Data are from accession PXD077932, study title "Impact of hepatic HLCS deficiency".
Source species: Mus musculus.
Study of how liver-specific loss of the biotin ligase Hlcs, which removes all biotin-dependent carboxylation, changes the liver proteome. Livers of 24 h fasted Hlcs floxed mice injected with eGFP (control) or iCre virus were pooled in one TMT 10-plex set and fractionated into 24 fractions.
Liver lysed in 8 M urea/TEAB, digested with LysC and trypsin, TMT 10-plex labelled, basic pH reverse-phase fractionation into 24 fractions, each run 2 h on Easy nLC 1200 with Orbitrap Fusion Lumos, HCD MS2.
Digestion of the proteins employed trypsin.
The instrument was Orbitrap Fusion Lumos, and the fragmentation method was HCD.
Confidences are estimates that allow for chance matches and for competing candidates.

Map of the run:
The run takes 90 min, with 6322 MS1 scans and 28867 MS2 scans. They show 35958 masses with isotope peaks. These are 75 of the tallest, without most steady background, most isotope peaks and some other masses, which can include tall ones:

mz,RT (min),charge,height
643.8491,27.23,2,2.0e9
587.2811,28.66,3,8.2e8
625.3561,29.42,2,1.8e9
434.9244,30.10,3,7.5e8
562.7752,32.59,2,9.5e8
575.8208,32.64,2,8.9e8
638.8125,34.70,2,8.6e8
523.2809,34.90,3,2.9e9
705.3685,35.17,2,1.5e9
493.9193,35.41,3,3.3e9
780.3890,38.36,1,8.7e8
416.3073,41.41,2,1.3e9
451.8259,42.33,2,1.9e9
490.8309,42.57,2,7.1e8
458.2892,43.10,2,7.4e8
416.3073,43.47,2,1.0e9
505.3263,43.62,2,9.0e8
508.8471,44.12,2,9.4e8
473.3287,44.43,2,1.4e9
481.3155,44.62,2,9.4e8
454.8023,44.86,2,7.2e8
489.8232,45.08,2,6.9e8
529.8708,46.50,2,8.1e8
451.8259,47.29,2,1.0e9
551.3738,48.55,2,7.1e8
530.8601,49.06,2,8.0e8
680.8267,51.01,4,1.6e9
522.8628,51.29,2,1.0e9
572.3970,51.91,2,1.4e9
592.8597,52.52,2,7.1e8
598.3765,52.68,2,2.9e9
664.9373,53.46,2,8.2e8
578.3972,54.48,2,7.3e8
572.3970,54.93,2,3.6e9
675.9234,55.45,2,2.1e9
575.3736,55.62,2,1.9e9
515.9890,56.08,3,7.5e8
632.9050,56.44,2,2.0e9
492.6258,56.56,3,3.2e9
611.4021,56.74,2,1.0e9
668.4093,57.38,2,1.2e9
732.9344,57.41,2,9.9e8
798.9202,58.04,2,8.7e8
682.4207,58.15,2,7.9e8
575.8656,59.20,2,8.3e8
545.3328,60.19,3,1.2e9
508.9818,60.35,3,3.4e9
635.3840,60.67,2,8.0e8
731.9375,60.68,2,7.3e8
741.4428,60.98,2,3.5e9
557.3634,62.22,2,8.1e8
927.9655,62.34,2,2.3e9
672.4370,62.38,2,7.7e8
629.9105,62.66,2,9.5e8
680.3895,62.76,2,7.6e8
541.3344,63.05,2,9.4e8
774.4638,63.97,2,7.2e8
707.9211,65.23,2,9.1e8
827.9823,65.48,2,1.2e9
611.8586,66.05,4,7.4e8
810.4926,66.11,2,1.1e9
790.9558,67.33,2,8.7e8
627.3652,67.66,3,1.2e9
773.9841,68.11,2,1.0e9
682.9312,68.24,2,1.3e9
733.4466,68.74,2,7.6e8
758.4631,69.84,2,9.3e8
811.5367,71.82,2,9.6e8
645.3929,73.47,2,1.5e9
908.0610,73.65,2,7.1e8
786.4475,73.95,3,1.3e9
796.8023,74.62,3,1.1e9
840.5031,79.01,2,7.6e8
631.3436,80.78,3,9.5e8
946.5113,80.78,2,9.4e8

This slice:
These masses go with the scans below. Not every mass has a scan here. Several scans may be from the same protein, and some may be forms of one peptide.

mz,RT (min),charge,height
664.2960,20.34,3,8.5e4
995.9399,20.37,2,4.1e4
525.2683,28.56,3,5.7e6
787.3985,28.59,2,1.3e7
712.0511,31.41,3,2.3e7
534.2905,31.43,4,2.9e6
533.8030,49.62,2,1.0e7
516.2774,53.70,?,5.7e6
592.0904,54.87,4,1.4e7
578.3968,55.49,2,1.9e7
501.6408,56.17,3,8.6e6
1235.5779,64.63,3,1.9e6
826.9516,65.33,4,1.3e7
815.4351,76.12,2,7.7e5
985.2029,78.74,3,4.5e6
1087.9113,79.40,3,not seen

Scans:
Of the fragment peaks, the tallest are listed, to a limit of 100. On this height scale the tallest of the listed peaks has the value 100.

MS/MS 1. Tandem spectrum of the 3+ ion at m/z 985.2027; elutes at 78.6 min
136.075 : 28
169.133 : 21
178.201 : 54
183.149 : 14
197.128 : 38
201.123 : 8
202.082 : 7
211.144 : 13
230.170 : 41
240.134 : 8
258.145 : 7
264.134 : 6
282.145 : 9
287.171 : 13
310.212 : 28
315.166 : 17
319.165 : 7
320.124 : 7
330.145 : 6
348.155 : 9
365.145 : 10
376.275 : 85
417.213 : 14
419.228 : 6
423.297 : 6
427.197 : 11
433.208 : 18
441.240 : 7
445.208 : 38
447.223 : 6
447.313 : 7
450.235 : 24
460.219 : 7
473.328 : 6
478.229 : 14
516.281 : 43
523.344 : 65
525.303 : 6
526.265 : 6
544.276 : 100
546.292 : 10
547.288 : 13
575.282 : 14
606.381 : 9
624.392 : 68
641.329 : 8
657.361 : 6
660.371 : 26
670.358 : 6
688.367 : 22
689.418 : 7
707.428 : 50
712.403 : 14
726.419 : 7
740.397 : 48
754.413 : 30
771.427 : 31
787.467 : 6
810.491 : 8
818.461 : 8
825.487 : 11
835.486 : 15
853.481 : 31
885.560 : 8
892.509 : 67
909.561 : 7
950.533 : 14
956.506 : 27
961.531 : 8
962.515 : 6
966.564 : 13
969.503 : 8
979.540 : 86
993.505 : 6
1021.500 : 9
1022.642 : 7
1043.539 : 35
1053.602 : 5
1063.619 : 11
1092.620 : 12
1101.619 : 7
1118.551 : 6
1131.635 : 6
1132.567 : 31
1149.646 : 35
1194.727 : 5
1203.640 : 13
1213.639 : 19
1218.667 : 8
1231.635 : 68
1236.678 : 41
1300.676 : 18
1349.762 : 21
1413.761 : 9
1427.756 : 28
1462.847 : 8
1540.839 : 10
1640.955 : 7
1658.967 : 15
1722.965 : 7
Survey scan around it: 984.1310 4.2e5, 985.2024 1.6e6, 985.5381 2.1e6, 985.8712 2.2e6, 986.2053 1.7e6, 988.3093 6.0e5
Assigned peaks:
- y1 +K(+229.16), 376.275
- y2 +F, 523.344
- y3 +T, 624.392
- y4 +M(+15.99), 771.427
- y6 +GQ, 956.506
- y7 +S, 1043.539
- y9 +GL, 1213.639
- y10 +S, 1300.676
- y11 +L, 1413.761
- y14 +PVI, 1722.965
- b4, 365.145
- b5 +L, 478.229
- b6 +P, 575.282
- b7 +L, 688.367
- b10 +PPS, 969.503
- b11 +Y, 1132.567
- b12 +V, 1231.635
- b14 +PV, 1427.756
- b15 +I, 1540.839
- y3-H2O, 606.381
- y4-CH4SO, 707.428
- y5-CH4SO, 835.486
- y5-H2O++, 441.240
- y6-CH4SO, 892.509
- y7-CH4SO, 979.540
- y8-CH4SO, 1092.620
- y9-CH4SO, 1149.646
- y10-CH4SO, 1236.678
- y11-CH4SO, 1349.762
- y12-CH4SO, 1462.847
- y14-CH4SO, 1658.967
- y14-NH3++, 853.481
- b5-H2O, 460.219
- b7-H2O, 670.358
- a5, 450.235
- a6, 547.288
- a7, 660.371
- a12, 1203.640
- SGG internal, 202.082
- LSG-H2O internal, 240.134
- LSG internal, 258.145
- PPS-H2O internal, 264.134
- PPS internal, 282.145
- PVI internal, 310.212
- SGGL internal, 315.166
- PSY-H2O internal, 330.145
- PSY internal, 348.155
- PVIL internal, 423.297
- PPSY internal, 445.208
- PSYV internal, 447.223
- PPSYV internal, 544.276
- PPSYVP internal, 641.329
- imm(Y), 136.075
- tag ion, 230.170
ID: YSGGLPLPPSYVPVILSGLSGQM(+15.99)TFK(+229.16)
Probability: 0.99
Competing matches: none close
Protein: UDP-glucuronosyltransferase (Ugt2b36, Q3UEP4)

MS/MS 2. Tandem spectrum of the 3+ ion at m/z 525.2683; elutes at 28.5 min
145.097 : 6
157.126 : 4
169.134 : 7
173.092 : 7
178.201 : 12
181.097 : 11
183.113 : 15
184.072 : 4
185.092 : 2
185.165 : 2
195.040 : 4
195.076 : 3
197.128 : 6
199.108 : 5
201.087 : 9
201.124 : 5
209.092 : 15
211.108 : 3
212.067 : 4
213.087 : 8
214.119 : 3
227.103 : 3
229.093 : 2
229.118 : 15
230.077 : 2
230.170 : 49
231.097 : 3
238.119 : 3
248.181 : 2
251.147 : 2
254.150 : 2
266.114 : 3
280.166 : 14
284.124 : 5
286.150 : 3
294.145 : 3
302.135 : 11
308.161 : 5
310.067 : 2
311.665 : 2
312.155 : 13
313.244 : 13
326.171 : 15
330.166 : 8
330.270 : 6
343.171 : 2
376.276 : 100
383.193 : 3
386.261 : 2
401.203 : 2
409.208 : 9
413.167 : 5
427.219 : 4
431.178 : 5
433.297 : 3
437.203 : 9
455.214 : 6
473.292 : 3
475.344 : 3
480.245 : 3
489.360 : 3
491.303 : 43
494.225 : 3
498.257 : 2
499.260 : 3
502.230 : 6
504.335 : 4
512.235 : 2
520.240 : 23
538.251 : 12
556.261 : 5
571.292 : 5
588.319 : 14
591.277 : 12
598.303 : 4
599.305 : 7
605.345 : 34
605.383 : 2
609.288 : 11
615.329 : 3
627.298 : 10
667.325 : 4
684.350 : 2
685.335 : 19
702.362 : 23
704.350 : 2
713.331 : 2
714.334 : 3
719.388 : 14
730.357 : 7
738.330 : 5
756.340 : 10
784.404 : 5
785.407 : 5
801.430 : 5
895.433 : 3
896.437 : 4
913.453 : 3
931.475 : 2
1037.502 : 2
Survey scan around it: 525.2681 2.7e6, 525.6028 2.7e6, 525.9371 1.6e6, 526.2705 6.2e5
Assigned peaks:
- y1 +K(+229.16), 376.276
- y2 +D, 491.303
- y3 +N, 605.345
- y4 +N, 719.388
- b2 +EP, 227.103
- b3 +V, 326.171
- b4 +E, 455.214
- b5 +T, 556.261
- b6 +A, 627.298
- b7 +E, 756.340
- y2-H2O, 473.292
- y3-NH3, 588.319
- y4-NH3, 702.362
- y5-NH3, 801.430
- b2-H2O, 209.092
- b3-H2O, 308.161
- b4-H2O, 437.203
- b5-H2O, 538.251
- b6-H2O, 609.288
- b7-H2O, 738.330
- a2, 199.108
- a4, 427.219
- a6, 599.305
- TA-CO internal, 145.097
- PV-CO internal, 169.134
- TA internal, 173.092
- PV internal, 197.128
- AE internal, 201.087
- VE-CO internal, 201.124
- VE-H2O internal, 211.108
- ET-H2O internal, 213.087
- VN internal, 214.119
- NN internal, 229.093
- VE internal, 229.118
- ND internal, 230.077
- ET internal, 231.097
- ETA-H2O internal, 284.124
- ETA internal, 302.135
- VET-H2O internal, 312.155
- VET internal, 330.166
- VETA internal, 401.203
- ETAE internal, 431.178
- PVETA internal, 498.257
- tag ion, 230.170
ID: EPVETAEVNNDK(+229.16)
Probability: 0.99
Competing matches: none close
Protein: Anamorsin (Ciapin1, Q8WTY4)

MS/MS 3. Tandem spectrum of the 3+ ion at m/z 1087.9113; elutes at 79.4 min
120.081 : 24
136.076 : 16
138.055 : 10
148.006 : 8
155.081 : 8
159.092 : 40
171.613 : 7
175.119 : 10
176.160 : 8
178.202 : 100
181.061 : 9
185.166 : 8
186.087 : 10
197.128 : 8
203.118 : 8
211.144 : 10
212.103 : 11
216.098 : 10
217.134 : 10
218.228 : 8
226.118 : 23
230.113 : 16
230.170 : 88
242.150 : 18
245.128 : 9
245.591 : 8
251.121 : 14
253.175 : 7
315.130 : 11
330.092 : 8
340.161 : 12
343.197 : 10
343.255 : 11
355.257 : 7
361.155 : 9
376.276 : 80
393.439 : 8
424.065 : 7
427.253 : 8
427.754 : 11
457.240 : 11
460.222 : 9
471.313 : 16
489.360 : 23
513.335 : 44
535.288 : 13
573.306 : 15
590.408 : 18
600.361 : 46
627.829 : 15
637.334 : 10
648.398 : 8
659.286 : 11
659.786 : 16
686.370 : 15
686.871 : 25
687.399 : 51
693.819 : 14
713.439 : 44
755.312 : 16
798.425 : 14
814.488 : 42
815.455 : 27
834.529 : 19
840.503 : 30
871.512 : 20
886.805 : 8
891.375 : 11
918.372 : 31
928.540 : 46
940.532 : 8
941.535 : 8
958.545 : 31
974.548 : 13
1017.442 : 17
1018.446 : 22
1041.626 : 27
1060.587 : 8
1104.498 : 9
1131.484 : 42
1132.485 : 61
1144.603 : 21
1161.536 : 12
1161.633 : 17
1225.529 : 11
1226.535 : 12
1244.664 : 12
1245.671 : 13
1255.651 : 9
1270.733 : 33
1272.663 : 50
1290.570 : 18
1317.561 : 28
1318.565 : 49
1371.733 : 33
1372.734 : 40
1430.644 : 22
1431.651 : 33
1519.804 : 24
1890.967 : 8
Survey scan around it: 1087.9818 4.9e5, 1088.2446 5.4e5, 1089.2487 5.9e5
Assigned peaks:
- y1 +K(+229.16), 376.276
- y2 +H, 513.335
- y4 +SS, 687.399
- y5 +Q, 815.455
- y6 +L, 928.540
- y7 +L, 1041.626
- y9 +TQ, 1270.733
- b1 +(+229.16)-L, 343.255
- b2 +Q, 471.313
- b3 +E, 600.361
- b4 +L, 713.439
- b5 +T, 814.488
- b6 +G, 871.512
- b7 +S, 958.545
- b9 +EG, 1144.603
- b10 +Q, 1272.663
- b11 +V, 1371.733
- y5-NH3, 798.425
- b7-H2O, 940.532
- a10, 1244.664
- EGQ internal, 315.130
- TQL internal, 343.197
- imm(F), 120.081
- tag ion, 230.170
- b7-H2O isotope, 941.535
- a10 isotope, 1245.671
- b11 isotope, 1372.734
ID: (+229.16)-LQELTGSEGQVFMENVTQLLQSSHK(+229.16)
Probability: 0.99
Competing matches: none close
Protein: Anamorsin (Ciapin1, Q8WTY4)

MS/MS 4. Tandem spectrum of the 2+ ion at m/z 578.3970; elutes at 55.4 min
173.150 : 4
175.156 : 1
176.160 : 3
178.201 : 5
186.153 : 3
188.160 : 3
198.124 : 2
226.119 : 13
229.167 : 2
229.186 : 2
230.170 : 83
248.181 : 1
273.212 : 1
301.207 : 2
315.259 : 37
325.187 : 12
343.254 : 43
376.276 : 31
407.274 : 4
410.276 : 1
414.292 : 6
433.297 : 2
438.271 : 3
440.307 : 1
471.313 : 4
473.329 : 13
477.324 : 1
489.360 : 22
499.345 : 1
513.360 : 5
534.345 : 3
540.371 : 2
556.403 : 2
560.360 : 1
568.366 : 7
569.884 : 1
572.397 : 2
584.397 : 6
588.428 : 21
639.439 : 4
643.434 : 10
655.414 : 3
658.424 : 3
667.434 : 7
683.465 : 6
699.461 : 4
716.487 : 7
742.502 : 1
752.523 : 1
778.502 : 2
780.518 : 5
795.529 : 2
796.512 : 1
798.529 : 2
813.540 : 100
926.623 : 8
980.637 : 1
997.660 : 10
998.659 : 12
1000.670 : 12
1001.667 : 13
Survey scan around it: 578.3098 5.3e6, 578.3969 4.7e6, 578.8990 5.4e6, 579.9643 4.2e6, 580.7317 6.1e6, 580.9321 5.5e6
Assigned peaks: no assignments
ID: unidentified

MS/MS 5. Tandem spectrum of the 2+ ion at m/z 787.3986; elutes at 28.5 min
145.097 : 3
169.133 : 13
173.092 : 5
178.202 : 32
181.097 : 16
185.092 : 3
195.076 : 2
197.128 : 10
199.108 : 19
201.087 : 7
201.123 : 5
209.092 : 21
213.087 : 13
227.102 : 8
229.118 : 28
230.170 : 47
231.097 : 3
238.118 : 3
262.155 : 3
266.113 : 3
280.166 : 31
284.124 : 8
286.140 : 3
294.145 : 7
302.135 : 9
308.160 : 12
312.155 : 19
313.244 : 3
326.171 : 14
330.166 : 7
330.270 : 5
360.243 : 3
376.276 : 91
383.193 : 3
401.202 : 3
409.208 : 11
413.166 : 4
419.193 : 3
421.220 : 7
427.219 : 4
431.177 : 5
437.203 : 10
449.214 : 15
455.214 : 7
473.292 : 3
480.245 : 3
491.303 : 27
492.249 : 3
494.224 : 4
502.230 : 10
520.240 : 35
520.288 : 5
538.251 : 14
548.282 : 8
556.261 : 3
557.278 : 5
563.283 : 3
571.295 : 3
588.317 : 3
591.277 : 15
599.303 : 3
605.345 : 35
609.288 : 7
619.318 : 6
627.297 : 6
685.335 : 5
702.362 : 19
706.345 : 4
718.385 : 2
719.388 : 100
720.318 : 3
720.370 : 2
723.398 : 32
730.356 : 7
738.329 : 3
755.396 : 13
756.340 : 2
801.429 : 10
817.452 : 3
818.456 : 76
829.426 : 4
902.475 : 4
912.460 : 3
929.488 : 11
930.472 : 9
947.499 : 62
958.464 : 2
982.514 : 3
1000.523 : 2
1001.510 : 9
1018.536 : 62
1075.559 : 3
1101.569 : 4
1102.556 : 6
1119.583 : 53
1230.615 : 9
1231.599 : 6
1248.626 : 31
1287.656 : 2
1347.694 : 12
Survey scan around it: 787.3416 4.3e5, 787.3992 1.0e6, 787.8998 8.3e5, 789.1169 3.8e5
The same neutral mass as scan 2, in a different charge state and at about the same time. Shared peaks include that scan's b4, b5, b6, b7, y1, y2, y3 and y4.
Assigned peaks:
- y1 +K(+229.16), 376.276
- y2 +D, 491.303
- y3 +N, 605.345
- y4 +N, 719.388
- y5 +V, 818.456
- y6 +E, 947.499
- y7 +A, 1018.536
- y8 +T, 1119.583
- y9 +E, 1248.626
- y10 +V, 1347.694
- b2 +EP, 227.102
- b3 +V, 326.171
- b4 +E, 455.214
- b5 +T, 556.261
- b6 +A, 627.297
- b7 +E, 756.340
- y2-H2O, 473.292
- y3-NH3, 588.317
- y4-NH3, 702.362
- y5-NH3, 801.429
- y6-H2O, 929.488
- y6-NH3, 930.472
- y7-H2O, 1000.523
- y7-NH3, 1001.510
- y8-H2O, 1101.569
- y8-NH3, 1102.556
- y9-H2O, 1230.615
- y9-NH3, 1231.599
- b2-H2O, 209.092
- b3-H2O, 308.160
- b4-H2O, 437.203
- b5-H2O, 538.251
- b6-H2O, 609.288
- b7-H2O, 738.329
- a2, 199.108
- a4, 427.219
- a6, 599.303
- TA-CO internal, 145.097
- PV-CO internal, 169.133
- TA internal, 173.092
- PV internal, 197.128
- AE internal, 201.087
- VE-CO internal, 201.123
- ET-H2O internal, 213.087
- VE internal, 229.118
- ET internal, 231.097
- ETA-H2O internal, 284.124
- ETA internal, 302.135
- VET-H2O internal, 312.155
- VET internal, 330.166
- VETA internal, 401.202
- ETAE internal, 431.177
- tag ion, 230.170
ID: EPVETAEVNNDK(+229.16)
Probability: 0.99
Competing matches: none close
Protein: Anamorsin (Ciapin1, Q8WTY4)

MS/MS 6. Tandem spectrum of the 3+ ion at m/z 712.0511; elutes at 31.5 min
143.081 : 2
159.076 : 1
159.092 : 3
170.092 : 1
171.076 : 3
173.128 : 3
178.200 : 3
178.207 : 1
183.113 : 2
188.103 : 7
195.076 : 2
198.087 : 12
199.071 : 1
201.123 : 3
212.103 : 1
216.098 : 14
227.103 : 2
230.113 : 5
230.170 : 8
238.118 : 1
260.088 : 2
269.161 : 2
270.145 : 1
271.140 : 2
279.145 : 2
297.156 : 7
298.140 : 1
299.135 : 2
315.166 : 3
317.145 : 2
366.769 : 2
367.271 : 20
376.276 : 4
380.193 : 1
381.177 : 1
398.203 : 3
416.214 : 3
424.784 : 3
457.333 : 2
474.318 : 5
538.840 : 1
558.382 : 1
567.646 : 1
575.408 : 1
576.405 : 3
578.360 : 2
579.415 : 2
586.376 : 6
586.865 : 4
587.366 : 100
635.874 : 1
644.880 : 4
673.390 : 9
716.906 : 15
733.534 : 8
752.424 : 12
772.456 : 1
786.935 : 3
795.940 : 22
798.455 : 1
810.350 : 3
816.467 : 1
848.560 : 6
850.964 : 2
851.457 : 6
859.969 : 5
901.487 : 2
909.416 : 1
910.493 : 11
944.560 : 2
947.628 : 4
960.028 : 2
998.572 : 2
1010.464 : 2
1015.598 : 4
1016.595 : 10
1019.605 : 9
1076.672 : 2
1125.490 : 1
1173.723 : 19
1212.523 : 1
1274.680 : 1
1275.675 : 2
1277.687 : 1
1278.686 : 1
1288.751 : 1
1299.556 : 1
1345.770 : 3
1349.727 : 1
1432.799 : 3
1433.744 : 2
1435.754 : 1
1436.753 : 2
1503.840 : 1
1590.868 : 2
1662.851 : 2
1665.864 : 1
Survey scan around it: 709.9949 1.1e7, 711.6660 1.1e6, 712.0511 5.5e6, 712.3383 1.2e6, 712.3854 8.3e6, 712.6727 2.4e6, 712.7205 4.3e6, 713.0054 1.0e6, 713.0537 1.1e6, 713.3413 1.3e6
Assigned peaks:
- y1 +K(+229.16), 376.276
- y2 +K(+229.16), 733.534
- y2++, 367.271
- y3 +D, 848.560
- y3++, 424.784
- y4 +V, 947.628
- y4++, 474.318
- y5 +E, 1076.672
- y5++, 538.840
- y6 +P, 1173.723
- y6++, 587.366
- y7 +D, 1288.751
- y7++, 644.880
- y8 +G, 1345.770
- y8++, 673.390
- y9 +S, 1432.799
- y9++, 716.906
- y10 +A, 1503.840
- y10++, 752.424
- y11 +S, 1590.868
- y11++, 795.940
- y12++ +Q, 859.969
- y13++ +T, 910.493
- y14++ +V, 960.028
- b2 +NT, 216.098
- b3 +V, 315.166
- b4 +T, 416.214
- y6-H2O++, 578.360
- y7-H2O++, 635.874
- y11-H2O++, 786.935
- y12-H2O++, 850.964
- y12-NH3++, 851.457
- y13-H2O++, 901.487
- b2-H2O, 198.087
- b2-NH3, 199.071
- b3-H2O, 297.156
- b3-NH3, 298.140
- b4-H2O, 398.203
- a2, 188.103
- SA internal, 159.076
- TV-CO internal, 173.128
- TV-H2O internal, 183.113
- TV internal, 201.123
- TQ-H2O internal, 212.103
- PE internal, 227.103
- TQ internal, 230.113
- SGD internal, 260.088
- TQS-H2O internal, 299.135
- TQS internal, 317.145
- PEVDK(+229.16) internal, 798.455
- tag ion, 230.170
ID: NTVTQSASGDPEVDK(+229.16)K(+229.16)
Probability: 0.99
Competing matches: none close
Protein: Eukaryotic translation initiation factor 2A (Eif2a, Q8BJW6)

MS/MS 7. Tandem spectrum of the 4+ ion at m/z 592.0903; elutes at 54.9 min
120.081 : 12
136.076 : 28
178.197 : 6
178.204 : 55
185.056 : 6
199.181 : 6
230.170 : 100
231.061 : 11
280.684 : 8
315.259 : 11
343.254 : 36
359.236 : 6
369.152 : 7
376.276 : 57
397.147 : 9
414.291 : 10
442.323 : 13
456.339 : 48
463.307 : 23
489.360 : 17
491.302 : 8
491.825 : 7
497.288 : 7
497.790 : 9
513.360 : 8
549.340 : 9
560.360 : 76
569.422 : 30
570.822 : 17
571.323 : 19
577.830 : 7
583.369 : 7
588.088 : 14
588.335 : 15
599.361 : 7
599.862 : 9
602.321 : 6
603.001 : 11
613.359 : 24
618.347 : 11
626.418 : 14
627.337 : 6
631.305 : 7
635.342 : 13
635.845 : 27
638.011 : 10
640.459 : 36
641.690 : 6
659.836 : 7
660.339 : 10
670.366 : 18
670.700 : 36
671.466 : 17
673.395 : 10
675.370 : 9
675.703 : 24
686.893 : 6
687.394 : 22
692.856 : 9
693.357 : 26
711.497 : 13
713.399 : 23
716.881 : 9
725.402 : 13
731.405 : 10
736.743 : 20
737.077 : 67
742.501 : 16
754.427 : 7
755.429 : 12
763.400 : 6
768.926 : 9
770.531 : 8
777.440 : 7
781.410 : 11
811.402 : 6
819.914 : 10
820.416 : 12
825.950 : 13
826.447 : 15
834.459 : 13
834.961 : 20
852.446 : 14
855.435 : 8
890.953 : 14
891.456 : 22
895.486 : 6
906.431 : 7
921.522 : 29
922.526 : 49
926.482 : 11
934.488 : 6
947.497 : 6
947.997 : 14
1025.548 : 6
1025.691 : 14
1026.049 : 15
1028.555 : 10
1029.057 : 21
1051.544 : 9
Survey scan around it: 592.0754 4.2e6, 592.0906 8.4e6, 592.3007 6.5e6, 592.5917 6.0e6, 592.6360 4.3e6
Assigned peaks:
- y1 +K(+229.16), 376.276
- y2 +S, 463.307
- y3 +P, 560.360
- y3++, 280.684
- y6++ +YNR, 497.288
- y7++ +F, 570.822
- y8++ +E, 635.342
- y9++ +D, 692.856
- b1 +(+229.16)-L, 343.254
- b2 +I, 456.339
- b3 +L, 569.422
- b4 +A, 640.459
- b5 +A, 711.497
- b9++, 613.359
- b10++ +F, 686.893
- a1, 315.259
- imm(F), 120.081
- imm(Y), 136.076
- tag ion, 230.170
- y6++ isotope, 497.790
- y7++ isotope, 571.323
ID: (+229.16)-LILAANRDEFYNRPSK(+229.16)
Probability: 0.99
Competing matches: none close
Protein: Transport and Golgi organization 2 homolog (Tango2, P54797)
Probable second peptide in the scan: (+229.16)-MGVTYAAQVHLK(+229.16), charge 3, m/z 592.68; its peaks: y2 489.360, b4 618.347, y3 626.418, b5 781.410, b6 852.446, b8 1051.544

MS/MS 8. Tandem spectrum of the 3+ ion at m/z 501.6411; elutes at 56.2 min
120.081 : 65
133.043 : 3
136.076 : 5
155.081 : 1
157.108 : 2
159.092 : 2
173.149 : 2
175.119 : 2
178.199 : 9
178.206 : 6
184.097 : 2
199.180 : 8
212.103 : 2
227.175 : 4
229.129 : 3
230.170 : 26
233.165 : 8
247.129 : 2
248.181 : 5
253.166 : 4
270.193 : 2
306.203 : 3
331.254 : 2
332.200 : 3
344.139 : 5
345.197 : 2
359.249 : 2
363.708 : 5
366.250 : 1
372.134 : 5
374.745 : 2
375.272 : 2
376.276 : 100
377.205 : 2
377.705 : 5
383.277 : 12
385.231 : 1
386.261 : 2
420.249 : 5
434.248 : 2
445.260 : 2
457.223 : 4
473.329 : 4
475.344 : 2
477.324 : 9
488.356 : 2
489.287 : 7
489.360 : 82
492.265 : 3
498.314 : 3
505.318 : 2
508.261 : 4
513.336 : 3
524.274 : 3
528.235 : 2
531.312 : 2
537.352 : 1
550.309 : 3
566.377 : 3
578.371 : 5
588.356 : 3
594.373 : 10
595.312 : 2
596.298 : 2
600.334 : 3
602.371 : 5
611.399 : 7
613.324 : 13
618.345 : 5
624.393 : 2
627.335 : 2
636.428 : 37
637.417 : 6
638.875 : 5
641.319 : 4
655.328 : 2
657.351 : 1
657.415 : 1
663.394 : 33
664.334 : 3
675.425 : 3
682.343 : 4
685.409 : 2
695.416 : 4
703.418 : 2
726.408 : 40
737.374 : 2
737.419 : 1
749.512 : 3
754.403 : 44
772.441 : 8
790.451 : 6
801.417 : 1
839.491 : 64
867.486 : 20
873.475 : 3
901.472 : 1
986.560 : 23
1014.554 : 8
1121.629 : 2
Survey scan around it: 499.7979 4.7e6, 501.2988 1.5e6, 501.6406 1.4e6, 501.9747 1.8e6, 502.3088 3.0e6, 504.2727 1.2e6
Assigned peaks:
- y1 +K(+229.16), 376.276
- y2 +L, 489.360
- y3 +F, 636.428
- y4 +L, 749.512
- y9++, 638.875
- y10++ +L, 695.416
- b2 +IL, 227.175
- b3 +R, 383.277
- b5 +PG, 537.352
- b6 +G, 594.373
- b7 +C(+57.02), 754.403
- b7++, 377.705
- b8 +L, 867.486
- b8++, 434.248
- b9 +F, 1014.554
- y1-NH3, 359.249
- b3-NH3, 366.250
- b7-NH3, 737.374
- a2, 199.180
- a6, 566.377
- a7, 726.408
- a8, 839.491
- a9, 986.560
- PG internal, 155.081
- PGG internal, 212.103
- LR internal, 270.193
- PGGC(+57.02) internal, 372.134
- imm(F), 120.081
- imm(C(cam)), 133.043
- tag ion, 230.170
ID: ILRPGGC(+57.02)LFLK(+229.16)
Probability: 0.99
Competing matches: none close
Protein: Anamorsin (Ciapin1, Q8WTY4)

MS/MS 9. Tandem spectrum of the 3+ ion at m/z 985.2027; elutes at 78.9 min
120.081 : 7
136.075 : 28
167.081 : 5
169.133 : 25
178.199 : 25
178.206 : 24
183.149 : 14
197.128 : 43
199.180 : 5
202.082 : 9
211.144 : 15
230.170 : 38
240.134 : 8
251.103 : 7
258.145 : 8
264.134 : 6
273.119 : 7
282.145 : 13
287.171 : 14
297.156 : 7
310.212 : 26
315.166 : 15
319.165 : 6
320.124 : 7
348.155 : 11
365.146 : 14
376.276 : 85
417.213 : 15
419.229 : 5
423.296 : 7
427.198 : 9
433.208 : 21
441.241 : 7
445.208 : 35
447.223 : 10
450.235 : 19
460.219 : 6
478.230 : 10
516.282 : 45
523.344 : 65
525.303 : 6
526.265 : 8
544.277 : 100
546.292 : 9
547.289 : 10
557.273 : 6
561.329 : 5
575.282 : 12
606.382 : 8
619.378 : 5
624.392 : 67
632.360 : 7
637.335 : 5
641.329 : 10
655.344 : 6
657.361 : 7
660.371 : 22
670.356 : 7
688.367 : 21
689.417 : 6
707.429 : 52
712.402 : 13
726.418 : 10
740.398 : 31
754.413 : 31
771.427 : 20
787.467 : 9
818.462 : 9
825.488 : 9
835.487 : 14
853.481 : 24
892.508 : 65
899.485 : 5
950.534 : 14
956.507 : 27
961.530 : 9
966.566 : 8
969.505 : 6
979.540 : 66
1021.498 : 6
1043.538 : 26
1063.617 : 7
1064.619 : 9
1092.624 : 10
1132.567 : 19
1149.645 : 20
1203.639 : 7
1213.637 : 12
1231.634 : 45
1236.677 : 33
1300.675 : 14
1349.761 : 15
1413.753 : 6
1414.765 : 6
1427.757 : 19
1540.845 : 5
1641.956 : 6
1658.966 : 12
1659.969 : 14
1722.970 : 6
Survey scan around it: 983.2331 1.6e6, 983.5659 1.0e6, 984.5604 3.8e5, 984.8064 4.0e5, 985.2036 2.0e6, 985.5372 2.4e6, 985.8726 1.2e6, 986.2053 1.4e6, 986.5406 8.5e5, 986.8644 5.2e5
Same precursor as scan 1 and at about the same time. Recurring here: scan 1's y3, y4, y6, y7, y9, y10, y11 and y14.
Assigned peaks:
- y1 +K(+229.16), 376.276
- y2 +F, 523.344
- y3 +T, 624.392
- y4 +M(+15.99), 771.427
- y5 +Q, 899.485
- y6 +G, 956.507
- y7 +S, 1043.538
- y9 +GL, 1213.637
- y10 +S, 1300.675
- y11 +L, 1413.753
- y14 +PVI, 1722.970
- b2 +YS, 251.103
- b4 +GG, 365.146
- b5 +L, 478.230
- b6 +P, 575.282
- b7 +L, 688.367
- b10 +PPS, 969.505
- b11 +Y, 1132.567
- b12 +V, 1231.634
- b14 +PV, 1427.757
- b15 +I, 1540.845
- y3-H2O, 606.382
- y4-CH4SO, 707.429
- y5-CH4SO, 835.487
- y5-H2O++, 441.241
- y6-CH4SO, 892.508
- y7-CH4SO, 979.540
- y8-CH4SO, 1092.624
- y9-CH4SO, 1149.645
- y10-CH4SO, 1236.677
- y11-CH4SO, 1349.761
- y14-CH4SO, 1658.966
- y14-NH3++, 853.481
- b5-H2O, 460.219
- b6-H2O, 557.273
- b7-H2O, 670.356
- a5, 450.235
- a6, 547.289
- a7, 660.371
- a12, 1203.639
- SGG internal, 202.082
- LSG-H2O internal, 240.134
- LSG internal, 258.145
- PPS-H2O internal, 264.134
- SGQ internal, 273.119
- PPS internal, 282.145
- PVI internal, 310.212
- SGGL internal, 315.166
- PSY internal, 348.155
- PVIL internal, 423.296
- PPSY internal, 445.208
- PSYV internal, 447.223
- PPSYV internal, 544.277
- PPSYVP internal, 641.329
- PLPPSY internal, 655.344
- imm(F), 120.081
- imm(Y), 136.075
- tag ion, 230.170
- y11 isotope, 1414.765
- y14-CH4SO isotope, 1659.969
ID: YSGGLPLPPSYVPVILSGLSGQM(+15.99)TFK(+229.16)
Probability: 0.99
Competing matches: none close
Protein: UDP-glucuronosyltransferase (Ugt2b36, Q3UEP4)

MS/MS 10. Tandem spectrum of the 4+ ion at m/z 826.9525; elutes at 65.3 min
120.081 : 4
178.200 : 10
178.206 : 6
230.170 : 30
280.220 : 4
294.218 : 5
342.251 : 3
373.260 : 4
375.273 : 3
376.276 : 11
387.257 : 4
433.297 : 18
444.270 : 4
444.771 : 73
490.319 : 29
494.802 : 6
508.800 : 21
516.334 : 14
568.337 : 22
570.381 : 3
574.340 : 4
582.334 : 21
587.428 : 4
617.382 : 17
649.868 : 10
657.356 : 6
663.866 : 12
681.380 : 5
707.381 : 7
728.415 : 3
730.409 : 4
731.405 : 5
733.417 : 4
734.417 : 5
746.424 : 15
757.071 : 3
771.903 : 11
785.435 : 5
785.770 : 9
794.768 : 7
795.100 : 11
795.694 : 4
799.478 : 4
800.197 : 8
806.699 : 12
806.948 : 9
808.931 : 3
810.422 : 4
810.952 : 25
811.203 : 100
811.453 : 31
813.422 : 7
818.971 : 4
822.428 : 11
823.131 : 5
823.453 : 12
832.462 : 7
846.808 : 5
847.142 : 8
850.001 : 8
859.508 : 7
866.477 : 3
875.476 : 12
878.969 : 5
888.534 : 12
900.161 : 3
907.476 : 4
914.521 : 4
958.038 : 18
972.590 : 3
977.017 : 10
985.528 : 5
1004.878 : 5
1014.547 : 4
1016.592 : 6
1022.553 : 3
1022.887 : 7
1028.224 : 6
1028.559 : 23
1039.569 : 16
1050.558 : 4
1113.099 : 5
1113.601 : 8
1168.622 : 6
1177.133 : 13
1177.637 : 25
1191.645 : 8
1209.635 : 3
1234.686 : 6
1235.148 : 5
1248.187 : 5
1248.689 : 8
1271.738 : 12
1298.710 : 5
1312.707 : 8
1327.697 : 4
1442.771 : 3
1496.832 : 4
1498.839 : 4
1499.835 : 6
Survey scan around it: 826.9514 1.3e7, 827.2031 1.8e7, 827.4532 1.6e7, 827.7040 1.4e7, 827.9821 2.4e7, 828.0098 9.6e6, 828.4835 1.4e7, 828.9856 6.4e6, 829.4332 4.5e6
Assigned peaks:
- y1 +K(+229.16), 376.276
- y2 +G, 433.297
- y4 +TM(+15.99), 681.380
- y5 +E, 810.422
- y11++, 746.424
- b1 +(+229.16)-K(+229.16), 587.428
- b1++, 294.218
- b2++ +W, 387.257
- b3 +D, 888.534
- b3++, 444.771
- b4 +Q, 1016.592
- b4++, 508.800
- b5++ +F, 582.334
- b6++ +Y, 663.866
- b7++ +S, 707.381
- b8++ +E, 771.903
- b9++ +T, 822.428
- b10++ +L, 878.969
- b11++ +G, 907.476
- b12++ +R, 985.528
- b12+++, 657.356
- b15+++ +PTT, 757.071
- b16++ +L, 1191.645
- b16+++, 794.768
- b17++ +I, 1248.187
- b17+++, 832.462
- b18++ +E, 1312.707
- b18+++, 875.476
- y3-CH4SO, 516.334
- y4-CH4SO, 617.382
- y6-CH4SO, 859.508
- y7-CH4SO, 972.590
- y10-CH4SO, 1271.738
- b9-H2O++, 813.422
- b12-NH3++, 977.017
- precursor-CH4SO++++, 810.952
- imm(F), 120.081
- tag ion, 230.170
- b16+++ isotope, 795.100
- b17++ isotope, 1248.689
ID: (+229.16)-K(+229.16)WDQFYSETLGRPTTLIETM(+15.99)GK(+229.16)
Probability: 0.99
Competing matches: none close
Protein: UDP-glucuronosyltransferase (Ugt2b36, Q3UEP4)

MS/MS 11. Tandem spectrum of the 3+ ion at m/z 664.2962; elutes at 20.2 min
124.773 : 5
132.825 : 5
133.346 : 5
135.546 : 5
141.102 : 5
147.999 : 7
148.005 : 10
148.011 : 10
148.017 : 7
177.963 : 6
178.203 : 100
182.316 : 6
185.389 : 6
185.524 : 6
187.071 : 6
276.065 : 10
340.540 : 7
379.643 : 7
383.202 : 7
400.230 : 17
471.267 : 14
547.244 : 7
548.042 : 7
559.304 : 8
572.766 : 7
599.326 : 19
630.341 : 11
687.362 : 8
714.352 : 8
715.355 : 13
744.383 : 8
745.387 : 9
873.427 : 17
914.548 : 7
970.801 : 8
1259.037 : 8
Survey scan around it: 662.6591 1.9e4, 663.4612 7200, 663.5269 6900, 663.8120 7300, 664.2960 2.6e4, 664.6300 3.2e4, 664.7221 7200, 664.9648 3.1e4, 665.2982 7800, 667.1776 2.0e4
Assigned peaks:
- y4, 400.230
- y5 +A, 471.267
- y7 +GA, 599.326
- y8 +D, 714.352
- b5, 559.304
- b6 +A, 630.341
- b7 +G, 687.362
- b8 +G, 744.383
- b9 +E, 873.427
- y4-NH3, 383.202
ID: (+229.16)-GGAGSAGGEC(+57.02)DEDGAAPAGR
Probability: 0.90
Competing matches: none close
Protein: Uncharacterized protein FAM241A (Fam241a, Q9CZL2)

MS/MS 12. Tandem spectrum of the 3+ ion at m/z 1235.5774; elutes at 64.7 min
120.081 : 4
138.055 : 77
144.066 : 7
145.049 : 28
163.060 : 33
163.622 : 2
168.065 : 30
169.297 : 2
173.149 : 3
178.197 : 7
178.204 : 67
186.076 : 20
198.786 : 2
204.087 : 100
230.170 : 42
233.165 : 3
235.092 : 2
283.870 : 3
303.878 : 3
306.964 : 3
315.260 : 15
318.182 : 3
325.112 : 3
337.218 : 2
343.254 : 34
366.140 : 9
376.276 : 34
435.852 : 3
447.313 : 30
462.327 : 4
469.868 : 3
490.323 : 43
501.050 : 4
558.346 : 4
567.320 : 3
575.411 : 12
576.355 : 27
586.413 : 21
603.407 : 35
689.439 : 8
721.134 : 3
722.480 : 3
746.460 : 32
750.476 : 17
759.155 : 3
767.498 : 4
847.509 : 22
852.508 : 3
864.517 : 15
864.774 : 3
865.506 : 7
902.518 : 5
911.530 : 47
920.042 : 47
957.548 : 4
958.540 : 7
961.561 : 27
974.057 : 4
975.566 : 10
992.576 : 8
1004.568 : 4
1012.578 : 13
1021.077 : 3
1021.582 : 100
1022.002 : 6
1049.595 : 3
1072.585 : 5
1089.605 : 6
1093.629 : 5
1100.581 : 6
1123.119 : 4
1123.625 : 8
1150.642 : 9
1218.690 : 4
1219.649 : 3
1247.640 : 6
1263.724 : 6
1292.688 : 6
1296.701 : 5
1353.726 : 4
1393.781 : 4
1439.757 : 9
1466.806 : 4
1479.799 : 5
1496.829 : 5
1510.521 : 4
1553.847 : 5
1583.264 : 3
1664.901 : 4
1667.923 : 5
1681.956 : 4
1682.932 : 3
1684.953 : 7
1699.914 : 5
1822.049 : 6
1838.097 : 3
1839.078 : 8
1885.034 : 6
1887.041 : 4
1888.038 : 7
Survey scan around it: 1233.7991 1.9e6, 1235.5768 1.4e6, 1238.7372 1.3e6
Assigned peaks:
- y1 +K(+229.16), 376.276
- y2 +A, 447.313
- y3 +E, 576.355
- y4 +I, 689.439
- y5 +G, 746.460
- y6 +T, 847.509
- y7 +Q, 975.566
- y8 +N, 1089.605
- y11 +FIF, 1496.829
- b1 +(+229.16)-I, 343.254
- b2 +F, 490.323
- b3 +I, 603.407
- b4 +F, 750.476
- b5 +N, 864.517
- b6 +Q, 992.576
- b7 +T, 1093.629
- b8 +G, 1150.642
- b9 +I, 1263.724
- y3-H2O, 558.346
- y7-H2O, 957.548
- y7-NH3, 958.540
- y8-NH3, 1072.585
- y9-NH3, 1219.649
- y11-NH3, 1479.799
- a1, 315.260
- a2, 462.327
- a3, 575.411
- a4, 722.480
- ox HexNAc fragment, 138.055
- ox HexNAc fragment, 144.066
- ox HexNAc-2H2O, 168.065
- ox HexNAc-H2O, 186.076
- ox HexNAc, 204.087
- ox HexHexNAc, 366.140
- Y0++, 920.042
- Y1++, 1021.582
- Y2++, 1123.119
- Y0, 1839.078
- imm(F), 120.081
- tag ion, 230.170
- Y2++ isotope, 1123.625
ID: (+229.16)-IFIFN(+1864.63)QTGIEAK(+229.16) as its M+1 isotope
Probability: 0.90
Competing matches: none close
Protein: Thioredoxin domain-containing protein 15 (Txndc15, Q6P6J9)

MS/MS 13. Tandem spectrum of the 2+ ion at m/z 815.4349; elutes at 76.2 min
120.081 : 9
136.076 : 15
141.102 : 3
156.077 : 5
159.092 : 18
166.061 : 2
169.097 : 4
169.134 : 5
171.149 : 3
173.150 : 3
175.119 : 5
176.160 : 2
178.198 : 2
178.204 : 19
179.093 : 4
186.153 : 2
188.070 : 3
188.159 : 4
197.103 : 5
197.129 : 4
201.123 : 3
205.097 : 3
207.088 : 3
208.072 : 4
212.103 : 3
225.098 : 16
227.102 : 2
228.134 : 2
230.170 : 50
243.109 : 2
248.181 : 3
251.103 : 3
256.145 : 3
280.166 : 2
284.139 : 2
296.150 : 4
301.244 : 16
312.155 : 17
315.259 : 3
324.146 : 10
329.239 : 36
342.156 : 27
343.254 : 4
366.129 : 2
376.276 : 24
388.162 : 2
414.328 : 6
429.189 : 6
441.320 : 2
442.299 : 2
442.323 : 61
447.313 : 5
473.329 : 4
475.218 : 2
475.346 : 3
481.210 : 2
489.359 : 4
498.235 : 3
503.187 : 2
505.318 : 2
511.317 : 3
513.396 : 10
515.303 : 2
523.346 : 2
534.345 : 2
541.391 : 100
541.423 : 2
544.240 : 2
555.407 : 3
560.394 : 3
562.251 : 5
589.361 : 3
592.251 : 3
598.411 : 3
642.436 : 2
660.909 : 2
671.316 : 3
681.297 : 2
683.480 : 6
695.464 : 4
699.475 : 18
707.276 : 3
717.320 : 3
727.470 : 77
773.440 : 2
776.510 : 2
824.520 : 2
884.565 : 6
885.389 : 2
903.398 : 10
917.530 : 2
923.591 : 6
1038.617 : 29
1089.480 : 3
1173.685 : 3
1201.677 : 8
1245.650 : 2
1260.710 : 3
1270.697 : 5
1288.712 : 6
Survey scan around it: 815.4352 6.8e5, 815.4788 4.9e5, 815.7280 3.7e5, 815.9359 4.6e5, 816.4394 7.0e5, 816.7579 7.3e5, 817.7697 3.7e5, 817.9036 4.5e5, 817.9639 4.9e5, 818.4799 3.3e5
Assigned peaks:
- y1 +W, 205.097
- y2 +H, 342.156
- y3 +S, 429.189
- y4 +Y, 592.251
- y5 +D, 707.276
- y7 +PV, 903.398
- y8 +W, 1089.480
- b1 +(+229.16)-V, 329.239
- b2 +L, 442.323
- b3 +V, 541.391
- b4 +W, 727.470
- b5 +P, 824.520
- b6 +V, 923.591
- b7 +D, 1038.617
- b8 +Y, 1201.677
- b9 +S, 1288.712
- y2-H2O, 324.146
- y7-H2O, 885.389
- b9-H2O, 1270.697
- a1, 301.244
- a2, 414.328
- a3, 513.396
- a4, 699.475
- a8, 1173.685
- PV-CO internal, 169.134
- SH-CO internal, 197.103
- PV internal, 197.129
- SH-H2O internal, 207.088
- SH internal, 225.098
- YS internal, 251.103
- WP-CO internal, 256.145
- WP internal, 284.139
- PVD internal, 312.155
- DYS internal, 366.129
- YSH internal, 388.162
- PVDY internal, 475.218
- WPVD internal, 498.235
- DYSH internal, 503.187
- PVDYS internal, 562.251
- imm(Y), 136.076
- imm(W), 159.092
- tag ion, 230.170
ID: (+229.16)-VLVWPVDYSHW
Probability: 0.99
Competing matches: none close
Protein: UDP-glucuronosyltransferase (Ugt2b36, Q3UEP4)

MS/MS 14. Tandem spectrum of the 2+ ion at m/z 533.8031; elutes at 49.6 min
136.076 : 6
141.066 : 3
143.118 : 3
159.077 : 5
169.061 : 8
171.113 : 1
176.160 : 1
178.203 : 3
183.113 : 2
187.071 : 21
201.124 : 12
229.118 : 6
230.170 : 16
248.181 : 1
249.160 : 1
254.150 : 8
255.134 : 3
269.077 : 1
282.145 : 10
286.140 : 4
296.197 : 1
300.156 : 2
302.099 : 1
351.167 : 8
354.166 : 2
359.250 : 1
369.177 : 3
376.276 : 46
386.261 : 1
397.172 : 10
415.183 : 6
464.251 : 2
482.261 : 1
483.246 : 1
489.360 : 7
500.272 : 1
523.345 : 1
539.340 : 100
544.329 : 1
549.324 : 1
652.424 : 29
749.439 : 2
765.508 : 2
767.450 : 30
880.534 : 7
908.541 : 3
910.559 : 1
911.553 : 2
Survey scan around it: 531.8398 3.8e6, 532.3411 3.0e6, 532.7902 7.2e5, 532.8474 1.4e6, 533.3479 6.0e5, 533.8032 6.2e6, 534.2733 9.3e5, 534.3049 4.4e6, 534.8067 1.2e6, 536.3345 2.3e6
Assigned peaks:
- y1 +K(+229.16), 376.276
- y2 +Y, 539.340
- y3 +I, 652.424
- y4 +D, 767.450
- y5 +L, 880.534
- b2 +EG, 187.071
- b3 +L, 300.156
- b4 +D, 415.183
- y1-NH3, 359.250
- y4-H2O, 749.439
- b2-H2O, 169.061
- b3-H2O, 282.145
- b4-H2O, 397.172
- a2, 159.077
- GL-CO internal, 143.118
- GL internal, 171.113
- LD-CO internal, 201.124
- LD internal, 229.118
- GLD internal, 286.140
- imm(Y), 136.076
- tag ion, 230.170
ID: EGLDIYK(+229.16)
Probability: 0.98
Competing matches: none close
Protein: Phosphatidylinositol-binding clathrin assembly protein (Picalm, Q7M6Y3)

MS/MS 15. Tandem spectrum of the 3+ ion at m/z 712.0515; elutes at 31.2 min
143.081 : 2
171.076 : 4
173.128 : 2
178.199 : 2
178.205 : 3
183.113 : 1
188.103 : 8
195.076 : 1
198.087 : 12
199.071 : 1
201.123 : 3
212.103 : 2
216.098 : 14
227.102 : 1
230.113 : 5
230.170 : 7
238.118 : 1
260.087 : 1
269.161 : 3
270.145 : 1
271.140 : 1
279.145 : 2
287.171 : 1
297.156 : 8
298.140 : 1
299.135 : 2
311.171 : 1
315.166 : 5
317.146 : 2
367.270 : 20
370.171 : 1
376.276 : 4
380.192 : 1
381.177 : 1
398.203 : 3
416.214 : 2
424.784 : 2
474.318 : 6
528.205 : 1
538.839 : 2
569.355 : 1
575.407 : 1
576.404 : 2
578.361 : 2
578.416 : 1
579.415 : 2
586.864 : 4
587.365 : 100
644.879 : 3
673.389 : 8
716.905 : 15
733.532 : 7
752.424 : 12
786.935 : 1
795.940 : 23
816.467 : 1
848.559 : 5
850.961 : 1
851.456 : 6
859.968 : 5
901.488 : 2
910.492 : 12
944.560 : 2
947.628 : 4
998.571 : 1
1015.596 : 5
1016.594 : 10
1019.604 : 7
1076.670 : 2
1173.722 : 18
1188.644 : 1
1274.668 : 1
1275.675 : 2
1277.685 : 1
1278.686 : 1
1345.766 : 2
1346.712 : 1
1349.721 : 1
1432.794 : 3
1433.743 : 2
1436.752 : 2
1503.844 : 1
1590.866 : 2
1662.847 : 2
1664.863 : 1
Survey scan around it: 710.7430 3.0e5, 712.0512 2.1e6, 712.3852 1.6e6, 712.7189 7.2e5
The same precursor as scan 6 and at about the same time. The peaks in common include scan 6's y9, y9++, y10, y10++, y11, y11++, y12++ and y13++.
Assigned peaks:
- y1 +K(+229.16), 376.276
- y2 +K(+229.16), 733.532
- y2++, 367.270
- y3 +D, 848.559
- y3++, 424.784
- y4 +V, 947.628
- y4++, 474.318
- y5 +E, 1076.670
- y5++, 538.839
- y6 +P, 1173.722
- y6++, 587.365
- y7++ +D, 644.879
- y8 +G, 1345.766
- y8++, 673.389
- y9 +S, 1432.794
- y9++, 716.905
- y10 +A, 1503.844
- y10++, 752.424
- y11 +S, 1590.866
- y11++, 795.940
- y12++ +Q, 859.968
- y13++ +T, 910.492
- b2 +NT, 216.098
- b3 +V, 315.166
- b4 +T, 416.214
- y6-H2O++, 578.361
- y11-H2O++, 786.935
- y12-H2O++, 850.961
- y12-NH3++, 851.456
- y13-H2O++, 901.488
- b2-H2O, 198.087
- b2-NH3, 199.071
- b3-H2O, 297.156
- b3-NH3, 298.140
- b4-H2O, 398.203
- a2, 188.103
- a3, 287.171
- TV-CO internal, 173.128
- TV-H2O internal, 183.113
- TV internal, 201.123
- TQ-H2O internal, 212.103
- PE internal, 227.102
- TQ internal, 230.113
- SGD internal, 260.087
- TQS-H2O internal, 299.135
- TQS internal, 317.146
- tag ion, 230.170
ID: NTVTQSASGDPEVDK(+229.16)K(+229.16)
Probability: 0.99
Competing matches: none close
Protein: Eukaryotic translation initiation factor 2A (Eif2a, Q8BJW6)

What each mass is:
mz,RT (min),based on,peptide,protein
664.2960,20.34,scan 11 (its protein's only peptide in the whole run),(+229.16)-GGAGSAGGEC(+57.02)DEDGAAPAGR,Fam241a (rests on one peptide)
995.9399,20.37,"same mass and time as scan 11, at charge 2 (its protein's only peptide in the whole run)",(+229.16)-GGAGSAGGEC(+57.02)DEDGAAPAGR,Fam241a (rests on one peptide)
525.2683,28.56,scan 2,EPVETAEVNNDK(+229.16),Ciapin1
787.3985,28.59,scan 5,EPVETAEVNNDK(+229.16),Ciapin1
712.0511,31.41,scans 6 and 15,NTVTQSASGDPEVDK(+229.16)K(+229.16),Eif2a
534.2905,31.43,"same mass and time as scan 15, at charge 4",NTVTQSASGDPEVDK(+229.16)K(+229.16),Eif2a
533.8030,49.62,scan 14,EGLDIYK(+229.16),Picalm
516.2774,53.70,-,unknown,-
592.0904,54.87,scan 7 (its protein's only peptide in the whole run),(+229.16)-LILAANRDEFYNRPSK(+229.16),Tango2 (rests on one peptide)
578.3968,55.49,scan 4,unknown,-
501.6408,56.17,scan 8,ILRPGGC(+57.02)LFLK(+229.16),Ciapin1
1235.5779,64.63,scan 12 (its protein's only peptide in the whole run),(+229.16)-IFIFN(+1864.63)QTGIEAK(+229.16) as its M+1 isotope,Txndc15 (rests on one peptide)
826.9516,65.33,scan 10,(+229.16)-K(+229.16)WDQFYSETLGRPTTLIETM(+15.99)GK(+229.16),Ugt2b36
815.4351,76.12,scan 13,(+229.16)-VLVWPVDYSHW,Ugt2b36
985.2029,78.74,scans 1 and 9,YSGGLPLPPSYVPVILSGLSGQM(+15.99)TFK(+229.16),Ugt2b36
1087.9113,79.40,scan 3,(+229.16)-LQELTGSEGQVFMENVTQLLQSSHK(+229.16),Ciapin1

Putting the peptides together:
- Scans 1, 9, 10 and 13: 3 peptides of UDP-glucuronosyltransferase (Ugt2b36, Q3UEP4). These scans cover residues 26-36, 184-209 and 232-253 of its 530 residues.
- Scans 2, 3, 5 and 8: 3 peptides of Anamorsin (Ciapin1, Q8WTY4). These scans cover residues 32-56 and 86-108 of its 309 residues.